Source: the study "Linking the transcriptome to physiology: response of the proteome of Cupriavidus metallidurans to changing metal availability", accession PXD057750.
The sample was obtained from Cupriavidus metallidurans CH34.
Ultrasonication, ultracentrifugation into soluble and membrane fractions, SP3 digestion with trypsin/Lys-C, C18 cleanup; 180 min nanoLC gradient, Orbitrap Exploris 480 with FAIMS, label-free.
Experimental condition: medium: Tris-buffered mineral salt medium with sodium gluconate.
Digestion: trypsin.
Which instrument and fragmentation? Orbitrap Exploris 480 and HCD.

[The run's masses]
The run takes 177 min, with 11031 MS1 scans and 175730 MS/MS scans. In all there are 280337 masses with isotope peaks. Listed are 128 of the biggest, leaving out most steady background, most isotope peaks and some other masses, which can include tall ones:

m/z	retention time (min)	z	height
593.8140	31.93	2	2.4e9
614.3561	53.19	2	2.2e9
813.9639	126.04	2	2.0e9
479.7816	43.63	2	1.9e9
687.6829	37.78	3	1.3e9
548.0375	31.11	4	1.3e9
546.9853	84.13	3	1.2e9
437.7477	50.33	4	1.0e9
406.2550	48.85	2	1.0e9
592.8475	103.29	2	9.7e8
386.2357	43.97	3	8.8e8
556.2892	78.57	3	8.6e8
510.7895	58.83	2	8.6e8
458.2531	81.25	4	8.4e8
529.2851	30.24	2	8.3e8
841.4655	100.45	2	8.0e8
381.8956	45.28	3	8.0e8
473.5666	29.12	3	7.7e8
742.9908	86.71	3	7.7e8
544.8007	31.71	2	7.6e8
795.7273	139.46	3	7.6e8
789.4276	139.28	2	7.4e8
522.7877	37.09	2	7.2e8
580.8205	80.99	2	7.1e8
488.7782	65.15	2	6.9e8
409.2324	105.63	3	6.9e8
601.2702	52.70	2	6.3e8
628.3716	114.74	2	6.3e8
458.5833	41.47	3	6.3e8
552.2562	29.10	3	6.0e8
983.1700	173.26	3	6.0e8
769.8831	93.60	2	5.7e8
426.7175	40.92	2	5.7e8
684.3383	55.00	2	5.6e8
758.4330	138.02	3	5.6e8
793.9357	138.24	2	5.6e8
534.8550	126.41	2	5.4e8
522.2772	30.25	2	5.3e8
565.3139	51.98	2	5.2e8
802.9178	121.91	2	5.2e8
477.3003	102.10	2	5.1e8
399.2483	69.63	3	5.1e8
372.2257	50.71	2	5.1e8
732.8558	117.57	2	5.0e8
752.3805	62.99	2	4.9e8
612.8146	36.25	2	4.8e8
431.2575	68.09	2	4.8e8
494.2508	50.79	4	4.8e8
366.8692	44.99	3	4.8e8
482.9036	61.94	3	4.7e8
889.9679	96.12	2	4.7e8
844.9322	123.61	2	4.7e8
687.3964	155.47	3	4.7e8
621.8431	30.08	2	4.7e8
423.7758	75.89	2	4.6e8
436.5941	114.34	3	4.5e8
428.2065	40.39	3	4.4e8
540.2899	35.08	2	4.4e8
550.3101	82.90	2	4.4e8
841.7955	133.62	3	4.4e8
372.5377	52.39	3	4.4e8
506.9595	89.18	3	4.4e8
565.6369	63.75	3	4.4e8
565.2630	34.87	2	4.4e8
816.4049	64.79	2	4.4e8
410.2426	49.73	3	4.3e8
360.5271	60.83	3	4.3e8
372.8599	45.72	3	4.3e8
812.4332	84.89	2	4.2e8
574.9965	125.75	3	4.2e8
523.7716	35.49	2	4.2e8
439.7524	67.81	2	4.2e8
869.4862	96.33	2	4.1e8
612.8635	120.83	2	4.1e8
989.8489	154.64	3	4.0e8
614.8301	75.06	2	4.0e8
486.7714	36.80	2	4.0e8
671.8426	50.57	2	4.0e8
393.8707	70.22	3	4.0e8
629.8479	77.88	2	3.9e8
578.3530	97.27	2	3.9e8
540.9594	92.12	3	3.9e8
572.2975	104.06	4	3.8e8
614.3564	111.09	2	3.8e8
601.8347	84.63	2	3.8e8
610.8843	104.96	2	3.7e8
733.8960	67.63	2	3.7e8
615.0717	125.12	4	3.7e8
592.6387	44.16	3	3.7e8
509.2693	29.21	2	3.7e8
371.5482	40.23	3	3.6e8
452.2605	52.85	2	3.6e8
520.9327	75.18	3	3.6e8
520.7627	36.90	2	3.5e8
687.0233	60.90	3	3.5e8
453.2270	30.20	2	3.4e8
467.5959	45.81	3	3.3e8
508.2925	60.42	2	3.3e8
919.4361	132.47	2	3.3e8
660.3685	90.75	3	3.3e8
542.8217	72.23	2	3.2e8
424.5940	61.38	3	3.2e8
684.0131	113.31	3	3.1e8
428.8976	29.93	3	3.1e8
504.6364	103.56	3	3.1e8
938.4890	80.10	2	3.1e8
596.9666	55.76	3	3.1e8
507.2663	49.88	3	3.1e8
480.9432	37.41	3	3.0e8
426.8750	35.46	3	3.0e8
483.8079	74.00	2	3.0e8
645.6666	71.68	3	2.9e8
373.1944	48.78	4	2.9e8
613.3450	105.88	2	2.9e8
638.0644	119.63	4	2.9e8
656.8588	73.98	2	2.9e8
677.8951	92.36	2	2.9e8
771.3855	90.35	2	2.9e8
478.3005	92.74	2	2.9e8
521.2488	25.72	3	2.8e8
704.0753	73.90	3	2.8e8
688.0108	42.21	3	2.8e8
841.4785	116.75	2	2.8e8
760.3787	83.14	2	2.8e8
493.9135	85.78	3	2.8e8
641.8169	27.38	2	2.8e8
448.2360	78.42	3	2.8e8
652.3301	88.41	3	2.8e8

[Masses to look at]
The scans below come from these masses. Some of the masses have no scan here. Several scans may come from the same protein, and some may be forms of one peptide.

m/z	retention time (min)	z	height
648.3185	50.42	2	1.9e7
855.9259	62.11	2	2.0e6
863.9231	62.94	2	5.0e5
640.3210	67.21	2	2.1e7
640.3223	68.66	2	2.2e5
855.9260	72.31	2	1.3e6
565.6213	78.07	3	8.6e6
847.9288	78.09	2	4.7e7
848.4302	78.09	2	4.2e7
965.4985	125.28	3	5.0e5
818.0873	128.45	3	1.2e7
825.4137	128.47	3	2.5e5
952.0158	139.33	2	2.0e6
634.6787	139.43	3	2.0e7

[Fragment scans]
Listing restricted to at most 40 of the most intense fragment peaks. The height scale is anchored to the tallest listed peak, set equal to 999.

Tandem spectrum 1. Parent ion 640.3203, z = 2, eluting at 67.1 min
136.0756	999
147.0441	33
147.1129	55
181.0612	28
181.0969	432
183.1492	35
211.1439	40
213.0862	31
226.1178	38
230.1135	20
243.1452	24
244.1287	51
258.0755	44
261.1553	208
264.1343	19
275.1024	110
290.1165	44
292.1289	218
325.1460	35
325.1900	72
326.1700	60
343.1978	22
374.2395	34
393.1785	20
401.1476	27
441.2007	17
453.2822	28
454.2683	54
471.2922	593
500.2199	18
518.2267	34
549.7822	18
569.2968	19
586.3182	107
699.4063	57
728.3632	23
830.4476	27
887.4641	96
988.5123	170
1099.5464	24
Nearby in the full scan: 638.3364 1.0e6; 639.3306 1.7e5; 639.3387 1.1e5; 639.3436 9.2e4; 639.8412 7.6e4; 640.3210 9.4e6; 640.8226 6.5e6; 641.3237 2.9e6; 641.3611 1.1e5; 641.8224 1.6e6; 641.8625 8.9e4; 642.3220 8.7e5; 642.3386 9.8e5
Assignments: 147.11 is y1, 261.16 is y2, 374.24 is y3, 471.29 is y4, 586.32 is y5, 699.41 is y6, 830.45 is y7, 887.46 is y8, 988.51 is y9, 292.13 is b2, 393.18 is b3, 243.15 is y2-H2O, 244.13 is y2-NH3, 453.28 is y4-H2O, 454.27 is y4-NH3, 569.30 is y5-NH3, 1099.55 is y10-NH3, 549.78 is y10-H2O^2+, 275.10 is b2-NH3, 264.13 is a2, 183.15 is int(PL-CO), 211.14 is int(PL), 213.09 is int(DP), 230.11 is int(QT), 290.12 is int(TGM), 326.17 is int(IDP), 136.08 is Imm-Y
Sequences that fit:
1. YQTGMIDPLNK - high
Source protein: Enzyme (Rmet_4770, Q1LDZ4)

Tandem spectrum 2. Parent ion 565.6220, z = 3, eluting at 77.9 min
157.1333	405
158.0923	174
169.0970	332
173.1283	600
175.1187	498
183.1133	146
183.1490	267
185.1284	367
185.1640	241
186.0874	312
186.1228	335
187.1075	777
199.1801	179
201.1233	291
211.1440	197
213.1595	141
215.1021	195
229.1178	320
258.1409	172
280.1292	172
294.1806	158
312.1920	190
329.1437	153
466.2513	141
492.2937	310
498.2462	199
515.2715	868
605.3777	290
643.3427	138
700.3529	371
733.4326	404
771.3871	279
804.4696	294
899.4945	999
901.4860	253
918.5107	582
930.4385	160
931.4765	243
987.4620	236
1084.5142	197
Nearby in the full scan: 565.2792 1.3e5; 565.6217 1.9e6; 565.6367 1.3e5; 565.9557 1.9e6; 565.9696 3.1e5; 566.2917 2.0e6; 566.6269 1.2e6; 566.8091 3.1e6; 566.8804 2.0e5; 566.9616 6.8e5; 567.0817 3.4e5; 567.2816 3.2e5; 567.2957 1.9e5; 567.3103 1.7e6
Assignments: 175.12 is y1, 515.27 is y4, 258.14 is y4^2+, 700.35 is y6, 771.39 is y7, 987.46 is y9, 1084.51 is y10, 229.12 is b2, 158.09 is y1-NH3, 498.25 is y4-NH3, 201.12 is a2, 294.18 is int(PLT-H2O), 312.19 is int(PLT)
Sequences that fit:
1. LDAPLTPSEAGQPGWR - high
Source protein: Enzyme (Rmet_4770, Q1LDZ4)

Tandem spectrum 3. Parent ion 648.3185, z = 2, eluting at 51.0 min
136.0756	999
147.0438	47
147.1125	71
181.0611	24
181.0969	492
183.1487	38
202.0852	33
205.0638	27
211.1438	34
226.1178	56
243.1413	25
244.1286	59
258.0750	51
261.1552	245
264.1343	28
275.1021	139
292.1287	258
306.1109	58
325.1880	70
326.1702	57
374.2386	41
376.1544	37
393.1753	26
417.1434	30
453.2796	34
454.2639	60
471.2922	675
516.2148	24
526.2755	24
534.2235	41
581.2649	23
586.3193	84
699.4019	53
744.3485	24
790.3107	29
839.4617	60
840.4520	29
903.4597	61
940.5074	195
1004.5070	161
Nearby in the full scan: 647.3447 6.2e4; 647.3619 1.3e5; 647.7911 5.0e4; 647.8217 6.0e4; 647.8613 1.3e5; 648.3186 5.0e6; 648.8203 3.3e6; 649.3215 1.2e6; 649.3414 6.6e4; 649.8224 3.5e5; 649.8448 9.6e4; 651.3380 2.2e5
Compared with scan 1, the neutral mass is about 16.00 Da heavier. Shared peaks include scan 1's b2, b3, y1, y2, y3, y4, y5 and y6. Moved by the same mass: scan 1's y8 to 903.46, y9 to 1004.51.
Assignments: 147.11 is y1, 261.16 is y2, 374.24 is y3, 471.29 is y4, 586.32 is y5, 699.40 is y6, 903.46 is y8, 1004.51 is y9, 292.13 is b2, 393.18 is b3, 244.13 is y2-NH3, 453.28 is y4-H2O, 454.26 is y4-NH3, 839.46 is y8-CH4SO, 940.51 is y9-CH4SO, 275.10 is b2-NH3, 264.13 is a2, 183.15 is int(PL-CO), 205.06 is int(GM[Oxidation]), 211.14 is int(PL), 306.11 is int(TGM[Oxidation]), 325.19 is int(PLN), 326.17 is int(IDP), 376.15 is int(M[Oxidation]ID), 136.08 is Imm-Y
Sequences that fit:
1. YQTGM[Oxidation]IDPLNK - high
Source protein: Enzyme (Rmet_4770, Q1LDZ4)

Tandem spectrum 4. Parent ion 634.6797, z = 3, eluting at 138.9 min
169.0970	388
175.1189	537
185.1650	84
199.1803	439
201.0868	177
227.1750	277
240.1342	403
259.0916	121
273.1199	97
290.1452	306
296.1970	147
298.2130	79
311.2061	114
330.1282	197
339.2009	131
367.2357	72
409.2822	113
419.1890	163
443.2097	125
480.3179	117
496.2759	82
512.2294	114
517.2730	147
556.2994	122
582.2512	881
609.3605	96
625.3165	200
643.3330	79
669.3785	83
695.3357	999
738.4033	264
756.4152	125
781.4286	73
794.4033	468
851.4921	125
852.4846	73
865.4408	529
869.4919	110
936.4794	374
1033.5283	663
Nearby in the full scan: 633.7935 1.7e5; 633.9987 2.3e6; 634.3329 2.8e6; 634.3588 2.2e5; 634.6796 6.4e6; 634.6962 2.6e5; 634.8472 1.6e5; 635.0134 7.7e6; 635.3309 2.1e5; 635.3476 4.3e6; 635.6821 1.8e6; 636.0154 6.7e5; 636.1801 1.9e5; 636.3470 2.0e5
Assignments: 175.12 is y1, 290.15 is y2, 419.19 is y3, 582.25 is y4, 695.34 is y5, 794.40 is y6, 865.44 is y7, 936.48 is y8, 1033.53 is y9, 517.27 is y9^2+, 227.18 is b2, 298.21 is b3, 556.30 is b5, 669.38 is b6, 756.42 is b7, 869.49 is b8, 273.12 is y2-NH3, 851.49 is b8-H2O, 199.18 is a2, 169.10 is int(PA), 201.09 is int(AE), 240.13 is int(PAA), 259.09 is int(EE), 330.13 is int(AEE), 339.20 is int(PAAV)
Sequences that fit:
1. LLAEELSLPAAVLYEDR - high
Source protein: Enzyme (Rmet_4770, Q1LDZ4)

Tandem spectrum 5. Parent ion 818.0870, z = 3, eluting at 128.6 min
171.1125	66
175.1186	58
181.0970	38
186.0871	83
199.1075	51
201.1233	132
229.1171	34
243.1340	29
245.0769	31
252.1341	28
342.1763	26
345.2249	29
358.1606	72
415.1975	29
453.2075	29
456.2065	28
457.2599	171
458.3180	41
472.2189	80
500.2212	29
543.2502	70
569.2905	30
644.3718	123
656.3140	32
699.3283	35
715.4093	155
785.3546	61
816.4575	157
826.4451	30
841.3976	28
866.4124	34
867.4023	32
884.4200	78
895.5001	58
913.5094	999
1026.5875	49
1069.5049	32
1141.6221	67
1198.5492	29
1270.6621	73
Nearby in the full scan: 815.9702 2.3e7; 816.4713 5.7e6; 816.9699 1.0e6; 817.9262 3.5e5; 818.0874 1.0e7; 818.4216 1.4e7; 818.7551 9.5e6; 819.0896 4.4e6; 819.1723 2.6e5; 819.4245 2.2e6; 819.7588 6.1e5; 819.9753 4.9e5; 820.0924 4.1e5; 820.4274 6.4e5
Assignments: 175.12 is y1, 345.22 is y3, 644.37 is y6, 715.41 is y7, 816.46 is y8, 913.51 is y9, 457.26 is y9^2+, 1026.59 is y10, 1141.62 is y11, 1270.66 is y12, 229.12 is b2, 415.20 is b3, 472.22 is b4, 543.25 is b5, 785.35 is b8, 884.42 is b9, 1069.50 is b11, 895.50 is y9-H2O, 866.41 is b9-H2O, 867.40 is b9-NH3, 201.12 is a2, 171.11 is int(VA), 181.10 is int(PT-H2O), 186.09 is int(GQ), 199.11 is int(PT), 243.13 is int(IE), 245.08 is int(ED), 342.18 is int(GQGV), 358.16 is int(IED), 456.21 is int(PTAGE), 569.29 is int(PTAGEI)
Sequences that fit:
1. DIWGAGQGVGQIEDIPTAGEIVAR - high
Source protein: 2-nitropropane dioxygenase (nppD, Q1LRW8)

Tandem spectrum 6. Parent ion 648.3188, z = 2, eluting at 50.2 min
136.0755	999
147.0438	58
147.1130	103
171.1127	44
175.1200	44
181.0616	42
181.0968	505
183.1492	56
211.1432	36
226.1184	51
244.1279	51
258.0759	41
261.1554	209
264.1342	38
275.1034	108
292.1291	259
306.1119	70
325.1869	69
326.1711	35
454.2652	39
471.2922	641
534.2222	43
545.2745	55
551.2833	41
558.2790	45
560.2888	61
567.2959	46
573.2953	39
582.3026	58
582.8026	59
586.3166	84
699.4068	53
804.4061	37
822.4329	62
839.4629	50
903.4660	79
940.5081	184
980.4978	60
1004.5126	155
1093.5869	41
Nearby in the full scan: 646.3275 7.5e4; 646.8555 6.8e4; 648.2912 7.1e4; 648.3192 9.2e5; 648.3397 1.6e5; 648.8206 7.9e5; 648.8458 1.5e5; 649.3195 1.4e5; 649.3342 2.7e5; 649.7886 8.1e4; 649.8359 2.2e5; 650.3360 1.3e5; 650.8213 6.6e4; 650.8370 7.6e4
The same precursor as scan 3. Shared peaks include scan 3's b2, y1, y2, y4, y5, y6, y8 and y9.
Assignments: 147.11 is y1, 261.16 is y2, 471.29 is y4, 586.32 is y5, 699.41 is y6, 903.47 is y8, 1004.51 is y9, 292.13 is b2, 244.13 is y2-NH3, 454.27 is y4-NH3, 839.46 is y8-CH4SO, 940.51 is y9-CH4SO, 558.28 is y10-NH3^2+, 275.10 is b2-NH3, 264.13 is a2, 183.15 is int(PL-CO), 211.14 is int(PL), 306.11 is int(TGM[Oxidation]), 325.19 is int(PLN), 326.17 is int(IDP), 136.08 is Imm-Y
Sequences that fit:
1. YQTGM[Oxidation]IDPLNK - high
Source protein: Enzyme (Rmet_4770, Q1LDZ4)

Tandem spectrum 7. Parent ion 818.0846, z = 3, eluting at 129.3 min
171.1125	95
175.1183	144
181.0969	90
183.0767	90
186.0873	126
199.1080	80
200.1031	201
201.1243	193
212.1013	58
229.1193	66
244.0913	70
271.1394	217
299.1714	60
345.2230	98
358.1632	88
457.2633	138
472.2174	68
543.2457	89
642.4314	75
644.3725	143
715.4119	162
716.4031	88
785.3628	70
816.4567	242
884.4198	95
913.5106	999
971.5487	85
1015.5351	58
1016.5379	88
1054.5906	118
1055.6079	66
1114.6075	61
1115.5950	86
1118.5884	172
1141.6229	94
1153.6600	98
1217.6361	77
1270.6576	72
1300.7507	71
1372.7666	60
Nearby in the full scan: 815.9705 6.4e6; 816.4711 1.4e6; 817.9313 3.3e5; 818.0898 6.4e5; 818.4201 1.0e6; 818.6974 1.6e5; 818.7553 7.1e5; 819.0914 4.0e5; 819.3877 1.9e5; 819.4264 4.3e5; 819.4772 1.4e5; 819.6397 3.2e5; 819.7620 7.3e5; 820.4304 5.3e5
Same precursor as scan 5. The peaks in common include scan 5's y3, y6, y7, y8, y9, y9^2+, y11 and y12.
Assignments: 175.12 is y1, 345.22 is y3, 644.37 is y6, 715.41 is y7, 816.46 is y8, 913.51 is y9, 457.26 is y9^2+, 1141.62 is y11, 1270.66 is y12, 229.12 is b2, 472.22 is b4, 543.25 is b5, 785.36 is b8, 884.42 is b9, 201.12 is a2, 171.11 is int(VA), 181.10 is int(PT-H2O), 186.09 is int(GQ), 199.11 is int(PT), 299.17 is int(GQI), 358.16 is int(IED)
Sequences that fit:
1. DIWGAGQGVGQIEDIPTAGEIVAR - high
Source protein: 2-nitropropane dioxygenase (nppD, Q1LRW8)

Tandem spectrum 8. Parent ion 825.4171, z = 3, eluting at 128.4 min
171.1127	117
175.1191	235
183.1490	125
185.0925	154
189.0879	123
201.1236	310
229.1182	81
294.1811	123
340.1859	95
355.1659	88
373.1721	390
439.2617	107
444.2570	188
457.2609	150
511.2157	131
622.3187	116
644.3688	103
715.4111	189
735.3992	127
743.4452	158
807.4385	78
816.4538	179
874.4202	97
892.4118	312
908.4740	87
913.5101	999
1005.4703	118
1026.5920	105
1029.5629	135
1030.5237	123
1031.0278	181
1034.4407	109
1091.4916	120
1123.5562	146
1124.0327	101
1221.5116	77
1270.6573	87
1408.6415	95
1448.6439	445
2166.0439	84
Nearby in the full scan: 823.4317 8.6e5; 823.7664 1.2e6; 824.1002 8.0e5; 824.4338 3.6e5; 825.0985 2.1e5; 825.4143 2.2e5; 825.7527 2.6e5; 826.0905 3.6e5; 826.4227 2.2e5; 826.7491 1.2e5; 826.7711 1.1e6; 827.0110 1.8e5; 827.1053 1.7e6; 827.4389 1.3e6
Assignments: no ion series assigned
Sequences that fit: none found

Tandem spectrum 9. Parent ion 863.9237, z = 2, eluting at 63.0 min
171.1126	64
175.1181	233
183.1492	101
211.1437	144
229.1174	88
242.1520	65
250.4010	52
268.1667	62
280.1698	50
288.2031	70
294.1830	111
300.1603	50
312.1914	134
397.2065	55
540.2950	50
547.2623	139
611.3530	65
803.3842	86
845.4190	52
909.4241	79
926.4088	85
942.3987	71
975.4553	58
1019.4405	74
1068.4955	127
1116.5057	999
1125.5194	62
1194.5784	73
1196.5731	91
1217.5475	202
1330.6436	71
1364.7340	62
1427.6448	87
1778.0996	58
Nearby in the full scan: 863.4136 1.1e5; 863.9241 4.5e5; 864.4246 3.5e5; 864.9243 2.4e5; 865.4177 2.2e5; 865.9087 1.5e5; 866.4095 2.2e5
Relative to scan 2, the neutral mass is about 31.99 Da heavier. Recurring here: scan 2's b2 and y1. Moved by the same mass: that scan's y4 to 547.26, y7 to 803.38, y9 to 1019.44, y10 to 1116.51.
Assignments: 175.12 is y1, 547.26 is y4, 803.38 is y7, 1019.44 is y9, 1116.51 is y10, 1217.55 is y11, 1330.64 is y12, 229.12 is b2, 300.16 is b3, 397.21 is b4, 183.15 is int(PL-CO), 211.14 is int(PL), 294.18 is int(PLT-H2O), 312.19 is int(PLT)
Sequences that fit:
1. LDAPLTPSEAGQPGW[Dioxidation]R - fairly high
Source protein: Enzyme (Rmet_4770, Q1LDZ4)

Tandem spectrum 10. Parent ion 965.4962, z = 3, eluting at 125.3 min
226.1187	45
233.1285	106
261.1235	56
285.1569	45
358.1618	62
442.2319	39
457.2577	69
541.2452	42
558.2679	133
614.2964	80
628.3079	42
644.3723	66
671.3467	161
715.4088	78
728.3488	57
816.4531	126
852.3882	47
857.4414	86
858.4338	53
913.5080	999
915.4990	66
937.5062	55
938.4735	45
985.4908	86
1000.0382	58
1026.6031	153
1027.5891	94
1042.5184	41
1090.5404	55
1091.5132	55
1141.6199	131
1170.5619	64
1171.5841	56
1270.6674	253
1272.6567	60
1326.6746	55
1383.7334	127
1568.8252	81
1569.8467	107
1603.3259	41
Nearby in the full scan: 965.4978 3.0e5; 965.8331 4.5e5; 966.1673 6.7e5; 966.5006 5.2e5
Assignments: 644.37 is y6, 715.41 is y7, 816.45 is y8, 913.51 is y9, 457.26 is y9^2+, 1026.60 is y10, 1141.62 is y11, 1270.67 is y12, 1383.73 is y13, 1568.83 is y15, 558.27 is b4, 671.35 is b5, 857.44 is b6, 985.49 is b8, 1042.52 is b9, 1170.56 is b10, 614.30 is b11^2+, 1326.67 is b12, 1090.54 is b20^2+, 541.25 is b4-NH3, 285.16 is int(QGV), 358.16 is int(IED)
Sequences that fit:
1. [Carbamidomethyl]-AWKDIWGAGQGVGQIEDIPTAGEIVAR - low
2. AWK[Carbamidomethyl]DIWGAGQGVGQIEDIPTAGEIVAR - very low
Positional isomers that this scan does not fully resolve.
Source protein: 2-nitropropane dioxygenase (nppD, Q1LRW8), if the peptide is right

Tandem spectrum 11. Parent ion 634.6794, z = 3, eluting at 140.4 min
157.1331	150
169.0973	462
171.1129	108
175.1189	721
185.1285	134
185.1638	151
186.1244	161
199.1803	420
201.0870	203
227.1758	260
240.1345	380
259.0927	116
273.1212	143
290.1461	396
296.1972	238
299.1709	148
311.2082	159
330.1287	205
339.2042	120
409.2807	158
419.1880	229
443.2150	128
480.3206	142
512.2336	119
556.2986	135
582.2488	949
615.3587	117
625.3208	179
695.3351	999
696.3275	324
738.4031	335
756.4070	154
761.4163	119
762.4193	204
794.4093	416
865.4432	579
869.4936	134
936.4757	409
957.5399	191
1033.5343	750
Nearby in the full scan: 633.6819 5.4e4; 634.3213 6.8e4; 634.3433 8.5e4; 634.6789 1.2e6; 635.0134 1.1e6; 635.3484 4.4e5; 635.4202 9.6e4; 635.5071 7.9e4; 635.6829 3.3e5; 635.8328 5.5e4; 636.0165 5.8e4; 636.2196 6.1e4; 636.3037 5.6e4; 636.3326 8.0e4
Same precursor as scan 4, but 2 min later. Shared peaks include that scan's y2, y3, y4, y5, y6, y7, y8 and y9.
Assignments: 175.12 is y1, 290.15 is y2, 419.19 is y3, 582.25 is y4, 695.34 is y5, 794.41 is y6, 865.44 is y7, 936.48 is y8, 1033.53 is y9, 227.18 is b2, 556.30 is b5, 756.41 is b7, 869.49 is b8, 273.12 is y2-NH3, 199.18 is a2, 157.13 is int(LA-CO), 169.10 is int(PA), 171.11 is int(AV), 185.13 is int(LA), 201.09 is int(AE), 240.13 is int(PAA), 259.09 is int(EE), 330.13 is int(AEE), 339.20 is int(PAAV), 443.22 is int(LAEE)
Sequences that fit:
1. LLAEELSLPAAVLYEDR - high
Source protein: Enzyme (Rmet_4770, Q1LDZ4)

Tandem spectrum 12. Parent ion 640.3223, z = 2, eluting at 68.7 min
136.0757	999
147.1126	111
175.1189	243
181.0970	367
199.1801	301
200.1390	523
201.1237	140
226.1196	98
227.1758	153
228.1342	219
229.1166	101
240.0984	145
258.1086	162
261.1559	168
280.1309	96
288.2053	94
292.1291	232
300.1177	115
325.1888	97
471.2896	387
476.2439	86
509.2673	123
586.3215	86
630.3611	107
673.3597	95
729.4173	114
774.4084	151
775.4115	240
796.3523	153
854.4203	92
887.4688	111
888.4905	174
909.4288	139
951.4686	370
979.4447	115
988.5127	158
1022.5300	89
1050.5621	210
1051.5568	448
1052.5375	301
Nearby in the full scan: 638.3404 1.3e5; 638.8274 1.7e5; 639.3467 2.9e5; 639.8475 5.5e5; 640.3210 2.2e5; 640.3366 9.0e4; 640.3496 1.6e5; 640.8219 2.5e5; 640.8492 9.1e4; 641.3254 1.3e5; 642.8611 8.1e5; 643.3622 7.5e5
Same precursor as scan 1, but 2 min later. The peaks in common include scan 1's b2, y1, y2, y4, y5, y8 and y9.
Assignments: 147.11 is y1, 261.16 is y2, 471.29 is y4, 586.32 is y5, 887.47 is y8, 988.51 is y9, 292.13 is b2, 325.19 is int(PLN), 136.08 is Imm-Y
Sequences that fit:
1. YQTGMIDPLNK - high
Source protein: Enzyme (Rmet_4770, Q1LDZ4)

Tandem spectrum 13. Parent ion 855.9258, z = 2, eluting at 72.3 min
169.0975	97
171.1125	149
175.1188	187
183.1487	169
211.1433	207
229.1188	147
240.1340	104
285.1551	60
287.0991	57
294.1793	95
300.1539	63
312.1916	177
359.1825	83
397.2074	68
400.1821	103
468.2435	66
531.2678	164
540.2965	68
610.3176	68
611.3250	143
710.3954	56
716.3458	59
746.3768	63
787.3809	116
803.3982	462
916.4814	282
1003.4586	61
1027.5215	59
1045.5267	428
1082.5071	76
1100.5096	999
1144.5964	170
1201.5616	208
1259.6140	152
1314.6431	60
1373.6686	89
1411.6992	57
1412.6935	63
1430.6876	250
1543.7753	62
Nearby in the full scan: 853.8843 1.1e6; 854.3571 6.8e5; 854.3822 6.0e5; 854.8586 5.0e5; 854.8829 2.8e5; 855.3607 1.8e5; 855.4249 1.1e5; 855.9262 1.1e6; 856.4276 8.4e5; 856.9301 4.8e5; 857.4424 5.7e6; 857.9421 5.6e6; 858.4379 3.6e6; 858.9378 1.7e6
Assignments: 175.12 is y1, 531.27 is y4, 716.35 is y6, 787.38 is y7, 1003.46 is y9, 1100.51 is y10, 1201.56 is y11, 1314.64 is y12, 1411.70 is y13, 229.12 is b2, 300.15 is b3, 397.21 is b4, 359.18 is y2-H2O, 1082.51 is y10-H2O, 1259.61 is b13-H2O, 294.18 is int(PLT-H2O), 312.19 is int(PLT), 1412.69 is y13 13C
Sequences that fit:
1. LDAPLTPSEAGQPGW[Oxidation]R - low
2. LDAPLTPSEAGQP[Oxidation]GWR - very low
Positional isomers that this scan does not fully resolve.
Source protein: Enzyme (Rmet_4770, Q1LDZ4), if the peptide is right

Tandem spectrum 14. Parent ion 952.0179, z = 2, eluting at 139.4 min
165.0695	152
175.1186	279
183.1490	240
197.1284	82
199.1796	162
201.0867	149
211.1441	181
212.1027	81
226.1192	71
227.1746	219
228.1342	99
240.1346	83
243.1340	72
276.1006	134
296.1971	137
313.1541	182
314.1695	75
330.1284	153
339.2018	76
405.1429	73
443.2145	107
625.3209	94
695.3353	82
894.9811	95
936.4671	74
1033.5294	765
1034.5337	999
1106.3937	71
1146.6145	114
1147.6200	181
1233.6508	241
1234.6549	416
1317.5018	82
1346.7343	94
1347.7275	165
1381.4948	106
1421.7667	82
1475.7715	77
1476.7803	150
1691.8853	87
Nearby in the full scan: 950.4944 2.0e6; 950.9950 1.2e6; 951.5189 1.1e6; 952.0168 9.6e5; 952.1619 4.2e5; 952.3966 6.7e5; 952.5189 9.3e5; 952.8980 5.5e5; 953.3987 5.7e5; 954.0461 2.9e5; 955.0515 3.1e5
Assignments: 175.12 is y1, 695.34 is y5, 1033.53 is y9, 1146.61 is y10, 1233.65 is y11, 1346.73 is y12, 1475.77 is y13, 227.17 is b2, 199.18 is a2, 240.13 is int(PAA), 314.17 is int(LAE), 330.13 is int(AEE), 339.20 is int(PAAV), 443.21 is int(LAEE), 1034.53 is y9 13C, 1147.62 is y10 13C, 1234.65 is y11 13C, 1347.73 is y12 13C, 1476.78 is y13 13C
Sequences that fit:
1. LLAEELSLPAAVLYEDR with an M+1 precursor - high
Source protein: Enzyme (Rmet_4770, Q1LDZ4)

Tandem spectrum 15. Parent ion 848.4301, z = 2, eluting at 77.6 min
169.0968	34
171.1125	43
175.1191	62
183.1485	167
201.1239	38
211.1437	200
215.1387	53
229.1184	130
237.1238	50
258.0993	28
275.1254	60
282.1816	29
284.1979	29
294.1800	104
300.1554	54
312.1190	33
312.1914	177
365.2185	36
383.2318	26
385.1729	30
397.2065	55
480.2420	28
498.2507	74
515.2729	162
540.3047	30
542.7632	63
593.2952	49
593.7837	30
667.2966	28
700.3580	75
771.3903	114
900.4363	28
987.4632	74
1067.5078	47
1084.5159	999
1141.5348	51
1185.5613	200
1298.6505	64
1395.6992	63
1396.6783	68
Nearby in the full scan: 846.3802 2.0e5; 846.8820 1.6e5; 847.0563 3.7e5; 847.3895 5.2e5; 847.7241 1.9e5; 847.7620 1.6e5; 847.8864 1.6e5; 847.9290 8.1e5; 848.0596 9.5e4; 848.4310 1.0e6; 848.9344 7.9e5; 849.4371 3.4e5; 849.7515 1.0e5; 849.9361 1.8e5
Assignments: 175.12 is y1, 515.27 is y4, 700.36 is y6, 771.39 is y7, 900.44 is y8, 987.46 is y9, 1084.52 is y10, 542.76 is y10^2+, 1185.56 is y11, 1298.65 is y12, 1395.70 is y13, 229.12 is b2, 300.16 is b3, 397.21 is b4, 498.25 is y4-NH3, 201.12 is a2, 169.10 is int(AP), 183.15 is int(PL-CO), 211.14 is int(PL), 215.14 is int(LT), 282.18 is int(APL), 294.18 is int(PLT-H2O), 312.19 is int(PLT), 383.23 is int(APLT), 385.17 is int(PSEA)
Sequences that fit:
1. LDAPLTPSEAGQPGWR with an M+1 precursor - high
Source protein: Enzyme (Rmet_4770, Q1LDZ4)

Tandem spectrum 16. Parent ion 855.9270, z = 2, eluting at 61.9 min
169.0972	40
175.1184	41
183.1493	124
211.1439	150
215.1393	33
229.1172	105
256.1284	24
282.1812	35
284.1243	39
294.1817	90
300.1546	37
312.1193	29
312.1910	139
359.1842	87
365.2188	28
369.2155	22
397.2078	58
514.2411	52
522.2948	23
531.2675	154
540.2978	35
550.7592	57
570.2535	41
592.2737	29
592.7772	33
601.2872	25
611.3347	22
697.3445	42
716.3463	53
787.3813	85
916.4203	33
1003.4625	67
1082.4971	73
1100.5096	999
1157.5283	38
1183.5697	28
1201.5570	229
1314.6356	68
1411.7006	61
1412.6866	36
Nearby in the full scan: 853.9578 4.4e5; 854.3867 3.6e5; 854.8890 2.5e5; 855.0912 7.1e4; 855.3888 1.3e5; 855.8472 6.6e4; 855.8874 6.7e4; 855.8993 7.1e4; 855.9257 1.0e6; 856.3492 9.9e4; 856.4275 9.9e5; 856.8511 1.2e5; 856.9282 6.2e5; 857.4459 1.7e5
Assignments: 175.12 is y1, 531.27 is y4, 716.35 is y6, 787.38 is y7, 916.42 is y8, 1003.46 is y9, 1100.51 is y10, 550.76 is y10^2+, 1201.56 is y11, 601.29 is y11^2+, 1314.64 is y12, 1411.70 is y13, 229.12 is b2, 300.15 is b3, 397.21 is b4, 611.33 is b6, 359.18 is y2-H2O, 514.24 is y4-NH3, 1082.50 is y10-H2O, 592.27 is y11-H2O^2+, 592.78 is y11-NH3^2+, 697.34 is y13-H2O^2+, 369.22 is a4, 169.10 is int(AP), 183.15 is int(PL-CO), 211.14 is int(PL), 215.14 is int(LT), 282.18 is int(APL), 284.12 is int(DAP), 294.18 is int(PLT-H2O), 312.19 is int(PLT), 570.25 is int(PSEAGQ)
Sequences that fit:
1. LDAPLTPSEAGQPGW[Oxidation]R - low
2. LDAPLTPSEAGQP[Oxidation]GWR - very low
Positional isomers that this scan does not fully resolve.
Source protein: Enzyme (Rmet_4770, Q1LDZ4), if the peptide is right

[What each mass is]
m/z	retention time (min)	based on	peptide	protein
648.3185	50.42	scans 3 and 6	YQTGM[Oxidation]IDPLNK	Enzyme (Q1LDZ4)
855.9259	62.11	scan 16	LDAPLTPSEAGQPGW[Oxidation]R (only a guess)	Enzyme (Q1LDZ4), if the peptide is right
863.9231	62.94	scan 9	LDAPLTPSEAGQPGW[Dioxidation]R	Enzyme (Q1LDZ4)
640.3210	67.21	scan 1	YQTGMIDPLNK	Enzyme (Q1LDZ4)
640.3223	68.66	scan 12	YQTGMIDPLNK	Enzyme (Q1LDZ4)
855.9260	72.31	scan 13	LDAPLTPSEAGQPGW[Oxidation]R (only a guess)	Enzyme (Q1LDZ4), if the peptide is right
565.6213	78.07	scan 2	LDAPLTPSEAGQPGWR	Enzyme (Q1LDZ4)
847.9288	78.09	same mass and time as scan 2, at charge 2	LDAPLTPSEAGQPGWR	Enzyme (Q1LDZ4)
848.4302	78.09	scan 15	LDAPLTPSEAGQPGWR with an M+1 precursor	Enzyme (Q1LDZ4)
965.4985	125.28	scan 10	[Carbamidomethyl]-AWKDIWGAGQGVGQIEDIPTAGEIVAR (only a guess)	nppD, if the peptide is right
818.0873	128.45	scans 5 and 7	DIWGAGQGVGQIEDIPTAGEIVAR	nppD
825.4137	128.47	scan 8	unknown	-
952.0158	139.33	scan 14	LLAEELSLPAAVLYEDR with an M+1 precursor	Enzyme (Q1LDZ4)
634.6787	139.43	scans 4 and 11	LLAEELSLPAAVLYEDR	Enzyme (Q1LDZ4)

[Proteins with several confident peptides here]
- Scans 1, 2, 3, 4, 6, 9, 11, 12, 14 and 15: 3 peptides of Enzyme (Rmet_4770, Q1LDZ4). These scans cover residues 6-16 and 21-53 of its 423 residues. Scans 13 and 16 may belong here too.